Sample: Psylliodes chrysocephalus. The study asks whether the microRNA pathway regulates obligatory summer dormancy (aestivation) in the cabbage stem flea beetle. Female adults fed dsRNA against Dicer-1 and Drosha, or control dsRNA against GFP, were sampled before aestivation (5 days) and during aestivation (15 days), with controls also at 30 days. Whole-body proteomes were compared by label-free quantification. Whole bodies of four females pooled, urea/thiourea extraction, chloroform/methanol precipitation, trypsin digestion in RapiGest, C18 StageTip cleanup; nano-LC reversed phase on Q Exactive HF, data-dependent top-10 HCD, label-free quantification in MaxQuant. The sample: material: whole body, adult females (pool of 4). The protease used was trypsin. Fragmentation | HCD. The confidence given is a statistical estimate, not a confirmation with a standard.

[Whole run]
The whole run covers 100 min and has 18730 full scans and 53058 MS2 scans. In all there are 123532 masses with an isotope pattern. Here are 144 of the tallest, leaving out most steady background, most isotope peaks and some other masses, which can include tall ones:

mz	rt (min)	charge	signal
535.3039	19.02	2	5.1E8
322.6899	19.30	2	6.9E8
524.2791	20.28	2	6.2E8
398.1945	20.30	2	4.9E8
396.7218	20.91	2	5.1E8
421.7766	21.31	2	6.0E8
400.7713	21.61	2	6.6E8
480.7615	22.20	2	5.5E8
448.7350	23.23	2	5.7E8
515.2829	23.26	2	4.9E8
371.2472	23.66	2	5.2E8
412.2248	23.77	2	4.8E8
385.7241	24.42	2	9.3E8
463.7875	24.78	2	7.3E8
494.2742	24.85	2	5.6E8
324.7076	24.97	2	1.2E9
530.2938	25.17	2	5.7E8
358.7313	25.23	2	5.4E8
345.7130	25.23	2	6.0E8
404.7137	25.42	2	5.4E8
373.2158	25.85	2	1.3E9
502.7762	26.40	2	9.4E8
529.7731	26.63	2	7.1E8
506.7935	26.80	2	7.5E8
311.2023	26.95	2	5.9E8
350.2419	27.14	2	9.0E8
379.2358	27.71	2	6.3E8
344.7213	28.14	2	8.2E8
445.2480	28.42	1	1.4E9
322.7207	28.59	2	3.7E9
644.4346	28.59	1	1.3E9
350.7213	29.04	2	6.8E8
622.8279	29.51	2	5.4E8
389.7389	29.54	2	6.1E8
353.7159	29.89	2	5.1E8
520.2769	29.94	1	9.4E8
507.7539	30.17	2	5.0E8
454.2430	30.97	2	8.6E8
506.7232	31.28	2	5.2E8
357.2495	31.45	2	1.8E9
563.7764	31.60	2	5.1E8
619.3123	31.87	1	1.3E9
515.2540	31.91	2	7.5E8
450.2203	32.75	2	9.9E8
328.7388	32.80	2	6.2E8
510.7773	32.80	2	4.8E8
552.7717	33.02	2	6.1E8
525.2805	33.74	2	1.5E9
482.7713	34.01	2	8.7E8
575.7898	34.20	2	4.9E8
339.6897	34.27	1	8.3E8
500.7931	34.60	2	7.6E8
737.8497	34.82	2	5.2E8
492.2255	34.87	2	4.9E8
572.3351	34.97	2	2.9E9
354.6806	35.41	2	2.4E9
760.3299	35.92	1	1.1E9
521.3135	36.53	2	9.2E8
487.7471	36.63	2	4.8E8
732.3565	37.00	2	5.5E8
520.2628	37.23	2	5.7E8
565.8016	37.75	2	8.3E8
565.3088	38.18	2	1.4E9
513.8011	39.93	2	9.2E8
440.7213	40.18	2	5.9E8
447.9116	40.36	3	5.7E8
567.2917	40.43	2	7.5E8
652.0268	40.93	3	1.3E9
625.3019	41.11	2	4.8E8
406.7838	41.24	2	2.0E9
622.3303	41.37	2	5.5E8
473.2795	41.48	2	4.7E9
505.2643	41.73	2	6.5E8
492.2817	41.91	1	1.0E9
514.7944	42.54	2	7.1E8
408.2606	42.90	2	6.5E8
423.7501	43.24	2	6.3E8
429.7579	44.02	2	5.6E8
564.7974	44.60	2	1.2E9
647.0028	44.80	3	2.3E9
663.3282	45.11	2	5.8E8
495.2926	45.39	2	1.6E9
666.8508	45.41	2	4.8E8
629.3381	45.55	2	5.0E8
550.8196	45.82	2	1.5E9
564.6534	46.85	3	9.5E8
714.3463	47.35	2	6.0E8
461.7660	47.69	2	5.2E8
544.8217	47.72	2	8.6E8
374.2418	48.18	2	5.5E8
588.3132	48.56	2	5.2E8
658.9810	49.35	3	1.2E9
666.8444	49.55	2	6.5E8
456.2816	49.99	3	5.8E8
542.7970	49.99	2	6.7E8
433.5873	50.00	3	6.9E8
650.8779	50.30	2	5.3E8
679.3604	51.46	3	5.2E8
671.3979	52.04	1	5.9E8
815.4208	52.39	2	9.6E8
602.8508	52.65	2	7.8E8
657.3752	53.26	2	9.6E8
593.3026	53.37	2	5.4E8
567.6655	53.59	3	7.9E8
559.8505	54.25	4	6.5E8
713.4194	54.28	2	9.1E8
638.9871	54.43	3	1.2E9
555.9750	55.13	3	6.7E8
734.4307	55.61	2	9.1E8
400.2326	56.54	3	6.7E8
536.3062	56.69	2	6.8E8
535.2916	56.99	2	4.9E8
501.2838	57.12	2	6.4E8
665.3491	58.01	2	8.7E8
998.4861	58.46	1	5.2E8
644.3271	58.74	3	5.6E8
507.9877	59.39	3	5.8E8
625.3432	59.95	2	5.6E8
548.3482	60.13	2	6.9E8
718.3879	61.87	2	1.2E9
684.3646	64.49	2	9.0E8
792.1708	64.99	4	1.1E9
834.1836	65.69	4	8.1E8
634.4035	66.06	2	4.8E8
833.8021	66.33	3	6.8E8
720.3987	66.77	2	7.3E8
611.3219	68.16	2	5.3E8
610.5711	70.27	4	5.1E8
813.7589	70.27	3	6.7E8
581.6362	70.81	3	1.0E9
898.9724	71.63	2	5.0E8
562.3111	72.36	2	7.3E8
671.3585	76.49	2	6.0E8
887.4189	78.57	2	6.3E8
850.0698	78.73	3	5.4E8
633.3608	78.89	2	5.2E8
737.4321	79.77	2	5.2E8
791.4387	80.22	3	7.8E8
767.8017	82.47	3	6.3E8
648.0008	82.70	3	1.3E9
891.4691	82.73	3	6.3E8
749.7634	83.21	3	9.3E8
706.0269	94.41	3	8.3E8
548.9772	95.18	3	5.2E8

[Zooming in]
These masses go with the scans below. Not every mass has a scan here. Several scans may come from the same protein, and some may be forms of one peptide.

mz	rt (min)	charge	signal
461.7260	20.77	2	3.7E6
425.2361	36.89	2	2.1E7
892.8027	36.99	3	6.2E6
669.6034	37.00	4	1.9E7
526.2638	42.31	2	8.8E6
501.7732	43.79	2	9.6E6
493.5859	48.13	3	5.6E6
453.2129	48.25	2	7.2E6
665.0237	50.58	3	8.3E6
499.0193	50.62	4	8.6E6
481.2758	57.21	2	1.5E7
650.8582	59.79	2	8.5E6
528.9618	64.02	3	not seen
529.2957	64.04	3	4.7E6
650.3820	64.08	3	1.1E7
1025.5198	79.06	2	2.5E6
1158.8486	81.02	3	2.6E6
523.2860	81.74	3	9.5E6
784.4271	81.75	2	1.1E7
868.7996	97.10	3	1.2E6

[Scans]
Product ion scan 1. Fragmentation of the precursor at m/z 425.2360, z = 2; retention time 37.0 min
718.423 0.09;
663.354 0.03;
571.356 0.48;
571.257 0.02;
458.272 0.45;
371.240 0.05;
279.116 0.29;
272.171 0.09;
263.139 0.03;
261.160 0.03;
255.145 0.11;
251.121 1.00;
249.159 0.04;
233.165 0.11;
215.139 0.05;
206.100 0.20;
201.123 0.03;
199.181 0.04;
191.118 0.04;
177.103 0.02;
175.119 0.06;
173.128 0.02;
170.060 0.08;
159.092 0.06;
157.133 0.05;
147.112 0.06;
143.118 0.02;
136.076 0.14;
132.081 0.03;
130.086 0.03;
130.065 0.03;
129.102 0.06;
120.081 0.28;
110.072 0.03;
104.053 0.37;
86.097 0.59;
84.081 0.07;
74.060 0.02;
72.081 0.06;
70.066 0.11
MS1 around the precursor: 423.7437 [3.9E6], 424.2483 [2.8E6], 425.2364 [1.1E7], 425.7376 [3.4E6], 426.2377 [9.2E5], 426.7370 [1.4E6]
Fragment assignments: 175.119 y1, 272.171 y2, 371.240 y3, 458.272 y4, 571.356 y5, 718.423 y6, 279.116 b2, 255.145 y2-NH3, 251.121 a2, 173.128 IS-CO internal, 201.123 IS internal, 233.165 FI-CO internal, 261.160 FI internal, 70.066 immonium P, 72.081 immonium V, 86.097 immonium L/I, 104.053 immonium M, 120.081 immonium F
Ranking:
1. MFISVPR (99%)

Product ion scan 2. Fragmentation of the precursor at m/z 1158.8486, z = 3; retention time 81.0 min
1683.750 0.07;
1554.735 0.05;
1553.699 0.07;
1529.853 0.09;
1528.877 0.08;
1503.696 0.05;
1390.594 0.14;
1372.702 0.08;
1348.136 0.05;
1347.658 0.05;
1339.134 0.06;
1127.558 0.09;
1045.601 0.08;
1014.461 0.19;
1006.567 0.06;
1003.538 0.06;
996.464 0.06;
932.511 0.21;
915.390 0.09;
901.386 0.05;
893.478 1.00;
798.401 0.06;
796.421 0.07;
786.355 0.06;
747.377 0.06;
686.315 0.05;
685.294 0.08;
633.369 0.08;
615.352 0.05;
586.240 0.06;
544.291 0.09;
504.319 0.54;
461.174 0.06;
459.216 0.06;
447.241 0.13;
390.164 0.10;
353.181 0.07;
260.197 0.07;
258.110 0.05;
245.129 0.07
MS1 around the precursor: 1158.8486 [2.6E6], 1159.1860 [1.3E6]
Fragment assignments: 447.241 y3, 544.291 y4, 1390.594 y11, 1503.696 y12, 1348.136 y22^2, 461.174 b4, 1014.461 y17-NH3^2, 1339.134 y22-H2O^2
Ranking:
1. VMDDYGVQFFN(deam)LIDQNAIGC(cam)WNSQNPYHK (25%)
2. VMDDYGVQFFNLIDQN(deam)AIGC(cam)WNSQNPYHK (20%)
3. VMDDYGVQ(deam)FFNLIDQNAIGC(cam)WNSQNPYHK (5%)
4. VMDDYGVQFFNLIDQ(deam)NAIGC(cam)WNSQNPYHK (5%)

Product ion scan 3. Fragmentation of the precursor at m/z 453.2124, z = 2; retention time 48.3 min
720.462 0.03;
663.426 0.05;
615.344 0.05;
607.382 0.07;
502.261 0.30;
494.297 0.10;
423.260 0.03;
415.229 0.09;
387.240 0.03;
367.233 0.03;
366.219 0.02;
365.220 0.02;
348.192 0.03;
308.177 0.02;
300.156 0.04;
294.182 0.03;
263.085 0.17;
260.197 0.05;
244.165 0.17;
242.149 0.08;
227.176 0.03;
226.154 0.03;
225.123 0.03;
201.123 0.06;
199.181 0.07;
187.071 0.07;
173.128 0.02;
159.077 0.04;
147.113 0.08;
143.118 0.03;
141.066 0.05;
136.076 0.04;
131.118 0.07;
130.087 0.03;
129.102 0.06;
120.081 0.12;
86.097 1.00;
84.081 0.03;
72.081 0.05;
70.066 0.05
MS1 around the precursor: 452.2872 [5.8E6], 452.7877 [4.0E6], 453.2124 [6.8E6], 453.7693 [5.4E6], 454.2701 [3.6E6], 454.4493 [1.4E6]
Fragment assignments: 147.113 y1, 244.165 y2, 415.229 y4, 502.261 y5, 615.344 y6, 308.177 y6^2, 129.102 y1-H2O, 130.087 y1-NH3, 226.154 y2-H2O, 263.085 a2, 173.128 LS-CO internal, 201.123 LS internal, 348.192 FLS internal, 70.066 immonium P, 84.081 immonium K-NH3, 86.097 immonium L/I, 120.081 immonium F
Ranking:
1. C(pyrocam)FLSGNPK (75%)

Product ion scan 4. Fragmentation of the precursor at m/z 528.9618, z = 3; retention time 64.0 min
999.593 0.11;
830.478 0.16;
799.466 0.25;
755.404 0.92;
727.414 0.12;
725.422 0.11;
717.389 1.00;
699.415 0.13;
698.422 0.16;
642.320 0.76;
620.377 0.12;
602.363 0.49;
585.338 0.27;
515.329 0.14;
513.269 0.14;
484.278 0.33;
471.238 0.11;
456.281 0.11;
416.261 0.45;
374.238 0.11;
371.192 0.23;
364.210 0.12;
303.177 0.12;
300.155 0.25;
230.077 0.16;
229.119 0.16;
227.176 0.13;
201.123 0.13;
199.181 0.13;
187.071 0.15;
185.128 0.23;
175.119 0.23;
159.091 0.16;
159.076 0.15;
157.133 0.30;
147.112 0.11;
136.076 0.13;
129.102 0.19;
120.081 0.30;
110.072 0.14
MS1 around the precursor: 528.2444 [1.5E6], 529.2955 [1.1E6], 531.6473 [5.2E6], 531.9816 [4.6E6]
Fragment assignments: 175.119 y1, 303.177 y2, 416.261 y3, 515.329 y4, 602.363 y5, 717.389 y6, 830.478 y7, 642.320 b5, 755.404 b6, 585.338 y5-NH3, 727.414 a6, 199.181 LI-CO internal, 201.123 ID-CO internal, 227.176 LI internal, 229.119 ID internal
Ranking:
1. QRIDELIDSVLQR (99%)

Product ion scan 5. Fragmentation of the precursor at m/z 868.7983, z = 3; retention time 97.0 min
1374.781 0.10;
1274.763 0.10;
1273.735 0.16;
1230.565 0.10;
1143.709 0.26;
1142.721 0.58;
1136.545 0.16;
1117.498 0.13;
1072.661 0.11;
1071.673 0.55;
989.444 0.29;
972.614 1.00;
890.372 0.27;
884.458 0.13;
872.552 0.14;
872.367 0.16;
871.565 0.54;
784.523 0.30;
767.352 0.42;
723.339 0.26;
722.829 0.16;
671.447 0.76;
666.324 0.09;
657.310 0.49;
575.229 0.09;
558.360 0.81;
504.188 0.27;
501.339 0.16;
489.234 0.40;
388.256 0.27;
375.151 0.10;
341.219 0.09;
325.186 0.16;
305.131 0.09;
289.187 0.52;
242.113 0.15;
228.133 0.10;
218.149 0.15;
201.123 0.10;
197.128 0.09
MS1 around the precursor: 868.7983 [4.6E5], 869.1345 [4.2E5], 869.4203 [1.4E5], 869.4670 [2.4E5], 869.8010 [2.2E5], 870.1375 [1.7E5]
Fragment assignments: 218.149 y2, 289.187 y3, 388.256 y4, 501.339 y5, 558.360 y6, 671.447 y7, 784.523 y8, 871.565 y9, 972.614 y10, 1071.673 y11, 1142.721 y12, 1273.735 y13, 1374.781 y14, 375.151 b4, 504.188 b5, 575.229 b6, 890.372 b9, 989.444 b10, 1117.498 b11, 1230.565 b12, 201.123 y2-NH3, 242.113 b3-H2O, 872.367 b9-H2O, 228.133 VQ internal, 341.219 LVQ internal
Ranking:
1. STADEADSLVQLTMAVTSLIGLVAAK (99%)

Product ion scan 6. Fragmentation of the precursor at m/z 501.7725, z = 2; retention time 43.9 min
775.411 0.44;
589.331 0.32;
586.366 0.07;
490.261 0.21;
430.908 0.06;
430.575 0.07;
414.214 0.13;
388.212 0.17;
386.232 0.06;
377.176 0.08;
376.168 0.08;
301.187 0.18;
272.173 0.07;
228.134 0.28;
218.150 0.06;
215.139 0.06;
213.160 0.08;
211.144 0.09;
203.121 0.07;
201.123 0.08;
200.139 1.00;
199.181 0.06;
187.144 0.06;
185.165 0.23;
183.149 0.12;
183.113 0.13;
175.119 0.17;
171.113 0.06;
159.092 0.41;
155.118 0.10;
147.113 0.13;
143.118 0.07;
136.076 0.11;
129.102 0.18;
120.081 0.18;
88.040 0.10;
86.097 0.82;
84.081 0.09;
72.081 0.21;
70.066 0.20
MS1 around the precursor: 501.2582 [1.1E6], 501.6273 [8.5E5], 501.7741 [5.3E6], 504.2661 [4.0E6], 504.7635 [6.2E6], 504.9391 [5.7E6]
Fragment assignments: 175.119 y1, 377.176 y3, 490.261 y4, 589.331 y5, 775.411 y6, 388.212 y6^2, 228.134 b2, 414.214 b3, 200.139 a2, 183.113 IS-H2O internal, 185.165 VI-CO internal, 201.123 IS internal, 213.160 VI internal, 72.081 immonium V, 86.097 immonium L/I, 88.040 immonium D, 159.092 immonium W
Ranking:
1. NLWVISDR (98%)

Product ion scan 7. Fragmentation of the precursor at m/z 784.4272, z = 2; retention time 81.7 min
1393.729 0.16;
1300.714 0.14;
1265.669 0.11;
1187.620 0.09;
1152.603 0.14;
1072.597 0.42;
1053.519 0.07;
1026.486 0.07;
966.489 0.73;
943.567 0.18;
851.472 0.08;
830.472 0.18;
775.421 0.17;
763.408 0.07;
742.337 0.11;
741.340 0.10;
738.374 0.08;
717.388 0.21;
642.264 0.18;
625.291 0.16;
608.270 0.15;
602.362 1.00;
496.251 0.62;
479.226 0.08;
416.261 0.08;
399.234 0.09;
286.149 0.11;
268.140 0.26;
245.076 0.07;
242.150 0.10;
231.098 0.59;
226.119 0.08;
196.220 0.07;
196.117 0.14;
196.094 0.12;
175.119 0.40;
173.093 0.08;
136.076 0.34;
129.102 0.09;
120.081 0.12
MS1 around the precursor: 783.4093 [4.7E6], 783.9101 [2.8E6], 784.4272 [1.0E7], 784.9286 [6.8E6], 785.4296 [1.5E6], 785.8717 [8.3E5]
Against scan 4, this peptide measures about 17.02 Da lighter. Recurring here: scan 4's y1, y3, y5, y6 and y7. Shifted by that mass: scan 4's b5 to 625.291, b6 to 738.374.
Fragment assignments: 175.119 y1, 416.261 y3, 602.362 y5, 717.388 y6, 830.472 y7, 1072.597 y9, 1187.620 y10, 1300.714 y11, 268.140 b2, 496.251 b4, 625.291 b5, 738.374 b6, 966.489 b8, 1053.519 b9, 1265.669 b11, 1393.729 b12, 286.149 y2-NH3, 399.234 y3-NH3, 479.226 b4-NH3, 608.270 b5-NH3, 775.421 prec-H2O^2, 242.150 LQ internal, 245.076 DE internal
Ranking:
1. (pyro)-QRIDELIDSVLQR (99%)

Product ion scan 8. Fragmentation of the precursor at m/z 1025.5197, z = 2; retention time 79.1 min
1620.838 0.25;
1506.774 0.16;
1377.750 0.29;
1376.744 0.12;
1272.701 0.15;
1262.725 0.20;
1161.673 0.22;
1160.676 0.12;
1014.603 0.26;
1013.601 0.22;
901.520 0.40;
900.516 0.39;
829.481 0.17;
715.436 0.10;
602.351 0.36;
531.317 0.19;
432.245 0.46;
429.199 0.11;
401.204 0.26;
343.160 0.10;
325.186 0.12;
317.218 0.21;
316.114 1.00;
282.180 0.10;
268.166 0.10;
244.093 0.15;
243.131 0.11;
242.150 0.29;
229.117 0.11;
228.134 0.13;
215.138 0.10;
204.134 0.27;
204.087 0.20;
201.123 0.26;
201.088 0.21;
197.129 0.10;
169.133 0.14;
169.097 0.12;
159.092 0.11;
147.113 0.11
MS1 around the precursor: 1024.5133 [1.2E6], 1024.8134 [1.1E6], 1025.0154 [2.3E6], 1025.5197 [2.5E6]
Fragment assignments: 147.113 y1, 204.134 y2, 317.218 y3, 432.245 y4, 531.317 y5, 602.351 y6, 715.436 y7, 829.481 y8, 900.516 y9, 1013.601 y10, 1160.676 y11, 1376.744 y13, 201.088 b2, 316.114 b3, 429.199 b4, 401.204 a4, 201.123 DI-CO internal, 228.134 IN internal, 229.117 DI internal, 244.093 NE internal, 343.160 DIN internal, 901.520 y9 isotope, 1014.603 y10 isotope, 1161.673 y11 isotope, 1377.750 y13 isotope
Ranking:
1. AEDINEDTFIANIAVDLGK at M+2 (95%)

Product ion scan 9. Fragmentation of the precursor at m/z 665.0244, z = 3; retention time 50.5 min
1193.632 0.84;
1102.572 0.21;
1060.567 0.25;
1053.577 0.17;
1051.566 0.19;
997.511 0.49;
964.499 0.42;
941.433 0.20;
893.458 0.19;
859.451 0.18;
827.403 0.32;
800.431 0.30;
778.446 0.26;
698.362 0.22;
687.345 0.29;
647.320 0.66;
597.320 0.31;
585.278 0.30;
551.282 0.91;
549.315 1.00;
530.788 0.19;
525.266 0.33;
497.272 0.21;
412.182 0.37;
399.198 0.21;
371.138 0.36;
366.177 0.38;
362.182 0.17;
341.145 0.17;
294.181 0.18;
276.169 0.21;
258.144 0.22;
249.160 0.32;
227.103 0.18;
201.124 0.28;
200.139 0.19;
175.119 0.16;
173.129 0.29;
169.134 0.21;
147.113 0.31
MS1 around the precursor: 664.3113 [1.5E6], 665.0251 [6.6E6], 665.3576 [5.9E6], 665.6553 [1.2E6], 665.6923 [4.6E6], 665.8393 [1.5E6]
Fragment assignments: 147.113 y1, 399.198 y3, 585.278 y4, 698.362 y5, 827.403 y6, 997.511 y8, 1193.632 y10, 597.320 y10^2, 859.451 y15^2, 276.169 b2, 687.345 b6, 800.431 b7, 1053.577 b10, 341.145 PEN internal, 412.182 PENA internal, 525.266 PENAL internal
Ranking:
1. FKPENALPVGIEIWHDK (99%)

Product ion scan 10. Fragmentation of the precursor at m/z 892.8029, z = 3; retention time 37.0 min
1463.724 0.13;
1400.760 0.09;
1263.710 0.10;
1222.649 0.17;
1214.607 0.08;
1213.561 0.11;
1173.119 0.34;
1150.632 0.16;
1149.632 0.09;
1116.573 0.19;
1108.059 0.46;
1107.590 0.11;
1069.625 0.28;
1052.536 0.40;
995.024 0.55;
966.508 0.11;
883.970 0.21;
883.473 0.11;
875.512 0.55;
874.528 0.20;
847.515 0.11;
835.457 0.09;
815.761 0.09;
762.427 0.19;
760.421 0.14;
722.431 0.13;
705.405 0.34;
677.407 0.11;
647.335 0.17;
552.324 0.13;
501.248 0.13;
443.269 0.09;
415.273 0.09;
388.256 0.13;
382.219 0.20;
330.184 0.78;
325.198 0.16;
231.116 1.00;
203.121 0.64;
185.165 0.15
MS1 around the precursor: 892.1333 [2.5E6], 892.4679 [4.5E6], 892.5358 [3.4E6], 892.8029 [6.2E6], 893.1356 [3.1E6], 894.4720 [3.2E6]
Fragment assignments: 388.256 y3, 647.335 y6, 760.421 y7, 1069.625 y10, 966.508 y17^2, 995.024 y18^2, 1052.536 y19^2, 1116.573 y20^2, 1173.119 y21^2, 1222.649 y22^2, 231.116 b2, 330.184 b3, 443.269 b4, 1108.059 y20-NH3^2, 203.121 a2, 415.273 a4
Ranking:
1. MVVIQDGPNQEHEKPLVISGDLQK at M+2 (90%)

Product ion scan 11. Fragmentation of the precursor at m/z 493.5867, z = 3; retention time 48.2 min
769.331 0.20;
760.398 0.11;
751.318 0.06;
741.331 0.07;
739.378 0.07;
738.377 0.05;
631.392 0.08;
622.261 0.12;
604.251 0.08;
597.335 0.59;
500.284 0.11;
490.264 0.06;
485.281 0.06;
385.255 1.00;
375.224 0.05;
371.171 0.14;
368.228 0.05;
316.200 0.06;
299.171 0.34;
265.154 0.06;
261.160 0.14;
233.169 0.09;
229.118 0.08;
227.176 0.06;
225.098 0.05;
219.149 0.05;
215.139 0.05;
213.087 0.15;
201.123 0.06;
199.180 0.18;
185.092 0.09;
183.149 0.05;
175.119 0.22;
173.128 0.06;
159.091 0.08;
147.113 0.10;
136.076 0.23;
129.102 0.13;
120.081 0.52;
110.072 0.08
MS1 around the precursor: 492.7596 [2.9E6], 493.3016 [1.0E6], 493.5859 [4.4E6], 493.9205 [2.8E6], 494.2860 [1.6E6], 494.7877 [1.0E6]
Fragment assignments: 175.119 y1, 385.255 y3, 500.284 y4, 597.335 y5, 299.171 y5^2, 622.261 b5, 769.331 b6, 368.228 y3-NH3, 604.251 b5-H2O, 751.318 b6-H2O, 741.331 a6, 185.092 PD-CO internal, 213.087 PD internal, 225.098 SH internal, 261.160 FL internal, 110.072 immonium H, 120.081 immonium F, 136.076 immonium Y
Ranking:
1. FSHSYFLPDPLR (99%)

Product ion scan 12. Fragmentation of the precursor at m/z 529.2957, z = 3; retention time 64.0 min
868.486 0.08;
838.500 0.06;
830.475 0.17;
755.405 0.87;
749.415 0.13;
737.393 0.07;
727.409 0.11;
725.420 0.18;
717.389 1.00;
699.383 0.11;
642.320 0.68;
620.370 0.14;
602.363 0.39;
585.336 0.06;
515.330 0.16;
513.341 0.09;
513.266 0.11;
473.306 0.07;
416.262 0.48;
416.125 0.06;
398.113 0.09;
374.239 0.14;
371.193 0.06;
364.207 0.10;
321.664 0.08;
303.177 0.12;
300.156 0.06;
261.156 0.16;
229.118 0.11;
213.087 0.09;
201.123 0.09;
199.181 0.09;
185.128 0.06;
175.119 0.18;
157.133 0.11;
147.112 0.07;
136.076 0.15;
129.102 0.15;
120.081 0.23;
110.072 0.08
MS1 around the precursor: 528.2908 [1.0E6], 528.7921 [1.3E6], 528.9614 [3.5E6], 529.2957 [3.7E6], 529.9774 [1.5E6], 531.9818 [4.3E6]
Fragment assignments: 175.119 y1, 303.177 y2, 416.262 y3, 515.330 y4, 602.363 y5, 717.389 y6, 830.475 y7, 642.320 b5, 321.664 b5^2, 755.405 b6, 868.486 b7, 585.336 y5-NH3, 699.383 y6-H2O, 737.393 b6-H2O, 727.409 a6, 201.123 ID-CO internal, 229.118 ID internal
Ranking:
1. QRIDELIDSVLQR at M+1 (99%)

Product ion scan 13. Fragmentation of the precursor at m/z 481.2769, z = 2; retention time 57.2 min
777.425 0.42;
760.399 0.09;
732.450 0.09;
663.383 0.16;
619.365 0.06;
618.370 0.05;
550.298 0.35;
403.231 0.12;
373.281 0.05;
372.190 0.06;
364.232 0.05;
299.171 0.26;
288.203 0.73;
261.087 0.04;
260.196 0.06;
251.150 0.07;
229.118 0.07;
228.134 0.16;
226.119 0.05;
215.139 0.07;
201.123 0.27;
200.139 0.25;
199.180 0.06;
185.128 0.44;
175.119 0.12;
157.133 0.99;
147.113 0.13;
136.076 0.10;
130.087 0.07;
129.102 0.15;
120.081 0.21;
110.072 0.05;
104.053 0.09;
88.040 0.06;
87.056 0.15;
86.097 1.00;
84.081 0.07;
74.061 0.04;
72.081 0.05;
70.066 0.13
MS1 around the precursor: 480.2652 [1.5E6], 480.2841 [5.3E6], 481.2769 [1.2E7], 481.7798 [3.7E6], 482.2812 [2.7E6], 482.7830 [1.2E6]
Fragment assignments: 175.119 y1, 288.203 y2, 403.231 y3, 550.298 y4, 663.383 y5, 777.425 y6, 185.128 b2, 299.171 b3, 760.399 y6-NH3, 157.133 a2, 200.139 LN-CO internal, 201.123 DL-CO internal, 228.134 LN internal, 229.118 DL internal, 86.097 immonium L/I, 87.056 immonium N, 88.040 immonium D, 120.081 immonium F
Ranking:
1. ALNIFDLR (99%)

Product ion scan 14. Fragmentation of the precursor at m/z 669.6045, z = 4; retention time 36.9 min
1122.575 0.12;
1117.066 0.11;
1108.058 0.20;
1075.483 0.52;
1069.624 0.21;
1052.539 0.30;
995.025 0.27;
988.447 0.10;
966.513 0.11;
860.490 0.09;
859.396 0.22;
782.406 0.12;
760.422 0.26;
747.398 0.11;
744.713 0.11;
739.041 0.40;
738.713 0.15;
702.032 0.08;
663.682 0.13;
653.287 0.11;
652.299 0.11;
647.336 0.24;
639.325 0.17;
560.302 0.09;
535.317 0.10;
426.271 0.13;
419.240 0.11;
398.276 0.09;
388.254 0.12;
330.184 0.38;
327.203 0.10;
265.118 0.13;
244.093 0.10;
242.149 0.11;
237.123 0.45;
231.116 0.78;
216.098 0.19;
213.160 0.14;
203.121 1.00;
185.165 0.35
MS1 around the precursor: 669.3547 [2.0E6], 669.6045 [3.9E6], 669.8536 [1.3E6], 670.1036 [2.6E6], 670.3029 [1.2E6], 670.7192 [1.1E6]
Fragment assignments: 388.254 y3, 560.302 y5, 647.336 y6, 760.422 y7, 1069.624 y10, 535.317 y10^2, 966.513 y17^2, 995.025 y18^2, 663.682 y18^3, 1052.539 y19^2, 702.032 y19^3, 744.713 y20^3, 782.406 y21^3, 231.116 b2, 330.184 b3, 1108.058 y20-NH3^2, 203.121 a2, 185.165 VI-CO internal, 213.160 VI internal, 216.098 QD-CO internal, 242.149 IQ internal, 244.093 QD internal
Ranking:
1. MVVIQDGPNQEHEKPLVISGDLQK at M+1 (90%)

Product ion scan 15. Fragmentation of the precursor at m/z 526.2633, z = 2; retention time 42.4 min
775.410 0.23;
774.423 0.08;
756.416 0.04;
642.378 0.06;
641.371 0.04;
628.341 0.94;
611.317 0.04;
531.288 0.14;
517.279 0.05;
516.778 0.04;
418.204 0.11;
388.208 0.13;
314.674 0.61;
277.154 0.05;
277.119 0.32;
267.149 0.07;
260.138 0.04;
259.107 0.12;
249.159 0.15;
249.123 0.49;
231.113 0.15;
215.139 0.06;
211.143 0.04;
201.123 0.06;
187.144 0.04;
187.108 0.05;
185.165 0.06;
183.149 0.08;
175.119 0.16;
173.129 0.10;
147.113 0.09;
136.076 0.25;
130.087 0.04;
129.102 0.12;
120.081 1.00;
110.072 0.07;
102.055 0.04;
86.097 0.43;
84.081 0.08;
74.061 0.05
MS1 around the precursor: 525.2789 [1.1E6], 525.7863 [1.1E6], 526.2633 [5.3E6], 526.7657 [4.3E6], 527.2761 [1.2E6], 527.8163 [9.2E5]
Fragment assignments: 175.119 y1, 418.204 y3, 531.288 y4, 628.341 y5, 314.674 y5^2, 775.410 y6, 388.208 y6^2, 277.119 b2, 611.317 y5-NH3, 259.107 b2-H2O, 102.055 a1, 249.123 a2, 183.149 PL-CO internal, 211.143 PL internal, 86.097 immonium L/I, 120.081 immonium F
Ranking:
1. EFFPLNER (99%)

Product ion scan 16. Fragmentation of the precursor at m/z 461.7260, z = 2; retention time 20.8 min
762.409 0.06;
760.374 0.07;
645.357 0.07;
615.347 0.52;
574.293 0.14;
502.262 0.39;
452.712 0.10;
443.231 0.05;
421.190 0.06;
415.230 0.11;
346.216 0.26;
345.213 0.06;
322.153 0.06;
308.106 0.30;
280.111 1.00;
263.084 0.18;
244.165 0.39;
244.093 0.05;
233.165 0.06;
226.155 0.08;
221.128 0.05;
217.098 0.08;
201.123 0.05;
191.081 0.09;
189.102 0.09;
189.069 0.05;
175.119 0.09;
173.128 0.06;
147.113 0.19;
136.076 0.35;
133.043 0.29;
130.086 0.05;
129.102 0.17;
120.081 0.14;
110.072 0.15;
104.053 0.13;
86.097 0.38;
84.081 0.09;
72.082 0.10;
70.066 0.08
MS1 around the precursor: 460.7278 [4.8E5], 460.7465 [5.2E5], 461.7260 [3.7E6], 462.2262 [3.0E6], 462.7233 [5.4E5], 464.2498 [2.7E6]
Fragment assignments: 147.113 y1, 244.165 y2, 415.230 y4, 502.262 y5, 615.347 y6, 762.409 y7, 308.106 b2, 421.190 b3, 129.102 y1-H2O, 130.086 y1-NH3, 226.155 y2-H2O, 133.043 a1, 280.111 a2, 173.128 LS-CO internal, 201.123 LS internal, 70.066 immonium P, 84.081 immonium K-NH3, 86.097 immonium L/I, 120.081 immonium F
Ranking:
1. C(cam)FLSGNPK (99%)

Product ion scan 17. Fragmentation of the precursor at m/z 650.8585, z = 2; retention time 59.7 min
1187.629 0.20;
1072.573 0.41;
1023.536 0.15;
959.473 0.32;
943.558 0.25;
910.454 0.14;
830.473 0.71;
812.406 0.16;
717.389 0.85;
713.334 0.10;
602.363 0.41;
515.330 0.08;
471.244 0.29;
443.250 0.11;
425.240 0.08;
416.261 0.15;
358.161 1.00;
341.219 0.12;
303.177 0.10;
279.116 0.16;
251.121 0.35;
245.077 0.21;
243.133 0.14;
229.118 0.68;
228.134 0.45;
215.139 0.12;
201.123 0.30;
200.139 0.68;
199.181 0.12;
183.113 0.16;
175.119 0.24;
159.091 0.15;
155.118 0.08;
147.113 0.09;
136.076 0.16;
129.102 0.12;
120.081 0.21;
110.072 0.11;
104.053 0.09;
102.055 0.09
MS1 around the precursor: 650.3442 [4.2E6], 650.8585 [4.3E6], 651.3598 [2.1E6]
Relative to scan 4, this peptide measures about 284.16 Da lighter. Shared peaks include scan 4's y1, y2, y3, y4, y5, y6 and y7. Moved by the same mass: scan 4's b5 to 358.161 (b3 here), b6 to 471.244 (b4 here).
Fragment assignments: 175.119 y1, 303.177 y2, 416.261 y3, 515.330 y4, 602.363 y5, 717.389 y6, 830.473 y7, 943.558 y8, 1187.629 y10, 229.118 b2, 358.161 b3, 471.244 b4, 201.123 a2, 443.250 a4, 215.139 EL-CO internal, 243.133 EL internal, 245.077 DE internal, 341.219 VLQ internal, 102.055 immonium E
Ranking:
1. IDELIDSVLQR (99%)

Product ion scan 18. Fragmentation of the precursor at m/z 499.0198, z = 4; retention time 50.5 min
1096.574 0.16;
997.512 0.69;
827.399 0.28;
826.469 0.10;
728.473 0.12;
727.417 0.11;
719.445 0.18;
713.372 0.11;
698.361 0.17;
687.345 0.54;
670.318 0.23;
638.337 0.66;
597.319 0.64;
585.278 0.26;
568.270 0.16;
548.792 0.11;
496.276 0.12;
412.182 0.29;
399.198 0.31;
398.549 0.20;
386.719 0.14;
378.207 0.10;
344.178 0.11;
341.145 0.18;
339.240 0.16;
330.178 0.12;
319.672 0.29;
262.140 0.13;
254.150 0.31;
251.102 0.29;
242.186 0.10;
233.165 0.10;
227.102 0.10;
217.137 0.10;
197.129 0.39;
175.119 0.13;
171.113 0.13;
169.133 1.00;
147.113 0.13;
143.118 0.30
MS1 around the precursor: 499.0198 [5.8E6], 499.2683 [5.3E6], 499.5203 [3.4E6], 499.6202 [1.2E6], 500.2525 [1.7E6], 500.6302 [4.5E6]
The same neutral mass as scan 9, in a different charge state and at about the same time. Recurring here: that scan's b6, y1, y3, y4, y5, y6, y8 and y10^2.
Fragment assignments: 147.113 y1, 262.140 y2, 399.198 y3, 585.278 y4, 698.361 y5, 827.399 y6, 997.512 y8, 1096.574 y9, 548.792 y9^2, 597.319 y10^2, 398.549 y10^3, 687.345 b6, 344.178 b6^2, 670.318 b6-NH3, 143.118 GI-CO internal, 169.133 PV-CO internal, 171.113 GI internal, 197.129 PV internal, 227.102 PE internal, 254.150 PVG internal, 341.145 PEN internal, 412.182 PENA internal, 496.276 PVGIE internal
Ranking:
1. FKPENALPVGIEIWHDK (99%)

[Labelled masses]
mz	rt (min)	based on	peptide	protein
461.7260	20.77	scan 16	C(cam)FLSGNPK	K Homology domain-containing protein (A0A9P0CEI0)
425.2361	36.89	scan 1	MFISVPR	Protein yellow (A0A9P0GG44)
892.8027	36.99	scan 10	MVVIQDGPNQEHEKPLVISGDLQK at M+2	K Homology domain-containing protein (A0A9P0CEI0)
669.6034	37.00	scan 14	MVVIQDGPNQEHEKPLVISGDLQK at M+1	K Homology domain-containing protein (A0A9P0CEI0)
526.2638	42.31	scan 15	EFFPLNER	Protein yellow (A0A9P0GG44)
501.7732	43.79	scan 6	NLWVISDR	Protein yellow (A0A9P0GG44)
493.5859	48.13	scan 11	FSHSYFLPDPLR	Protein yellow (A0A9P0GG44)
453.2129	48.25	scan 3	C(pyrocam)FLSGNPK (uncertain)	K Homology domain-containing protein (A0A9P0CEI0), if the peptide is right
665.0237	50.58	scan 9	FKPENALPVGIEIWHDK	Protein yellow (A0A9P0GG44)
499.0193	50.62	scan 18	FKPENALPVGIEIWHDK	Protein yellow (A0A9P0GG44)
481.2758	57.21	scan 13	ALNIFDLR	Protein yellow (A0A9P0GG44)
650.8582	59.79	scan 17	IDELIDSVLQR	K Homology domain-containing protein (A0A9P0CEI0)
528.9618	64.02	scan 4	QRIDELIDSVLQR	K Homology domain-containing protein (A0A9P0CEI0)
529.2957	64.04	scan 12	QRIDELIDSVLQR at M+1	K Homology domain-containing protein (A0A9P0CEI0)
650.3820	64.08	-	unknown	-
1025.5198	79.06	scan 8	AEDINEDTFIANIAVDLGK at M+2	Protein yellow (A0A9P0GG44)
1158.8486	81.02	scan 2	VMDDYGVQFFN(deam)LIDQNAIGC(cam)WNSQNPYHK (only a guess)	Protein yellow (A0A9P0GG44), if the peptide is right
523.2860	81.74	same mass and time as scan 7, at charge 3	(pyro)-QRIDELIDSVLQR	K Homology domain-containing protein (A0A9P0CEI0)
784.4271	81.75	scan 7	(pyro)-QRIDELIDSVLQR	K Homology domain-containing protein (A0A9P0CEI0)
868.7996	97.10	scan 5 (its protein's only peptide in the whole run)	STADEADSLVQLTMAVTSLIGLVAAK	Protein FAM114A2 (A0A9P0CNG2) (rests on one peptide)

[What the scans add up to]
- Scans 1, 6, 8, 9, 11, 13, 15 and 18: 7 peptides of Protein yellow (PSYICH_LOCUS8582, A0A9P0GG44). These scans cover residues 49-72, 148-155, 167-185, 215-226, 289-296 and 360-367 of its 438 residues. Scan 2 may belong here too.
- Scans 4, 7, 10, 12, 14, 16 and 17: 4 peptides of K Homology domain-containing protein (PSYICH_LOCUS3491, A0A9P0CEI0). These scans cover residues 249-272, 374-381 and 388-400 of its 789 residues. Scan 3 may belong here too.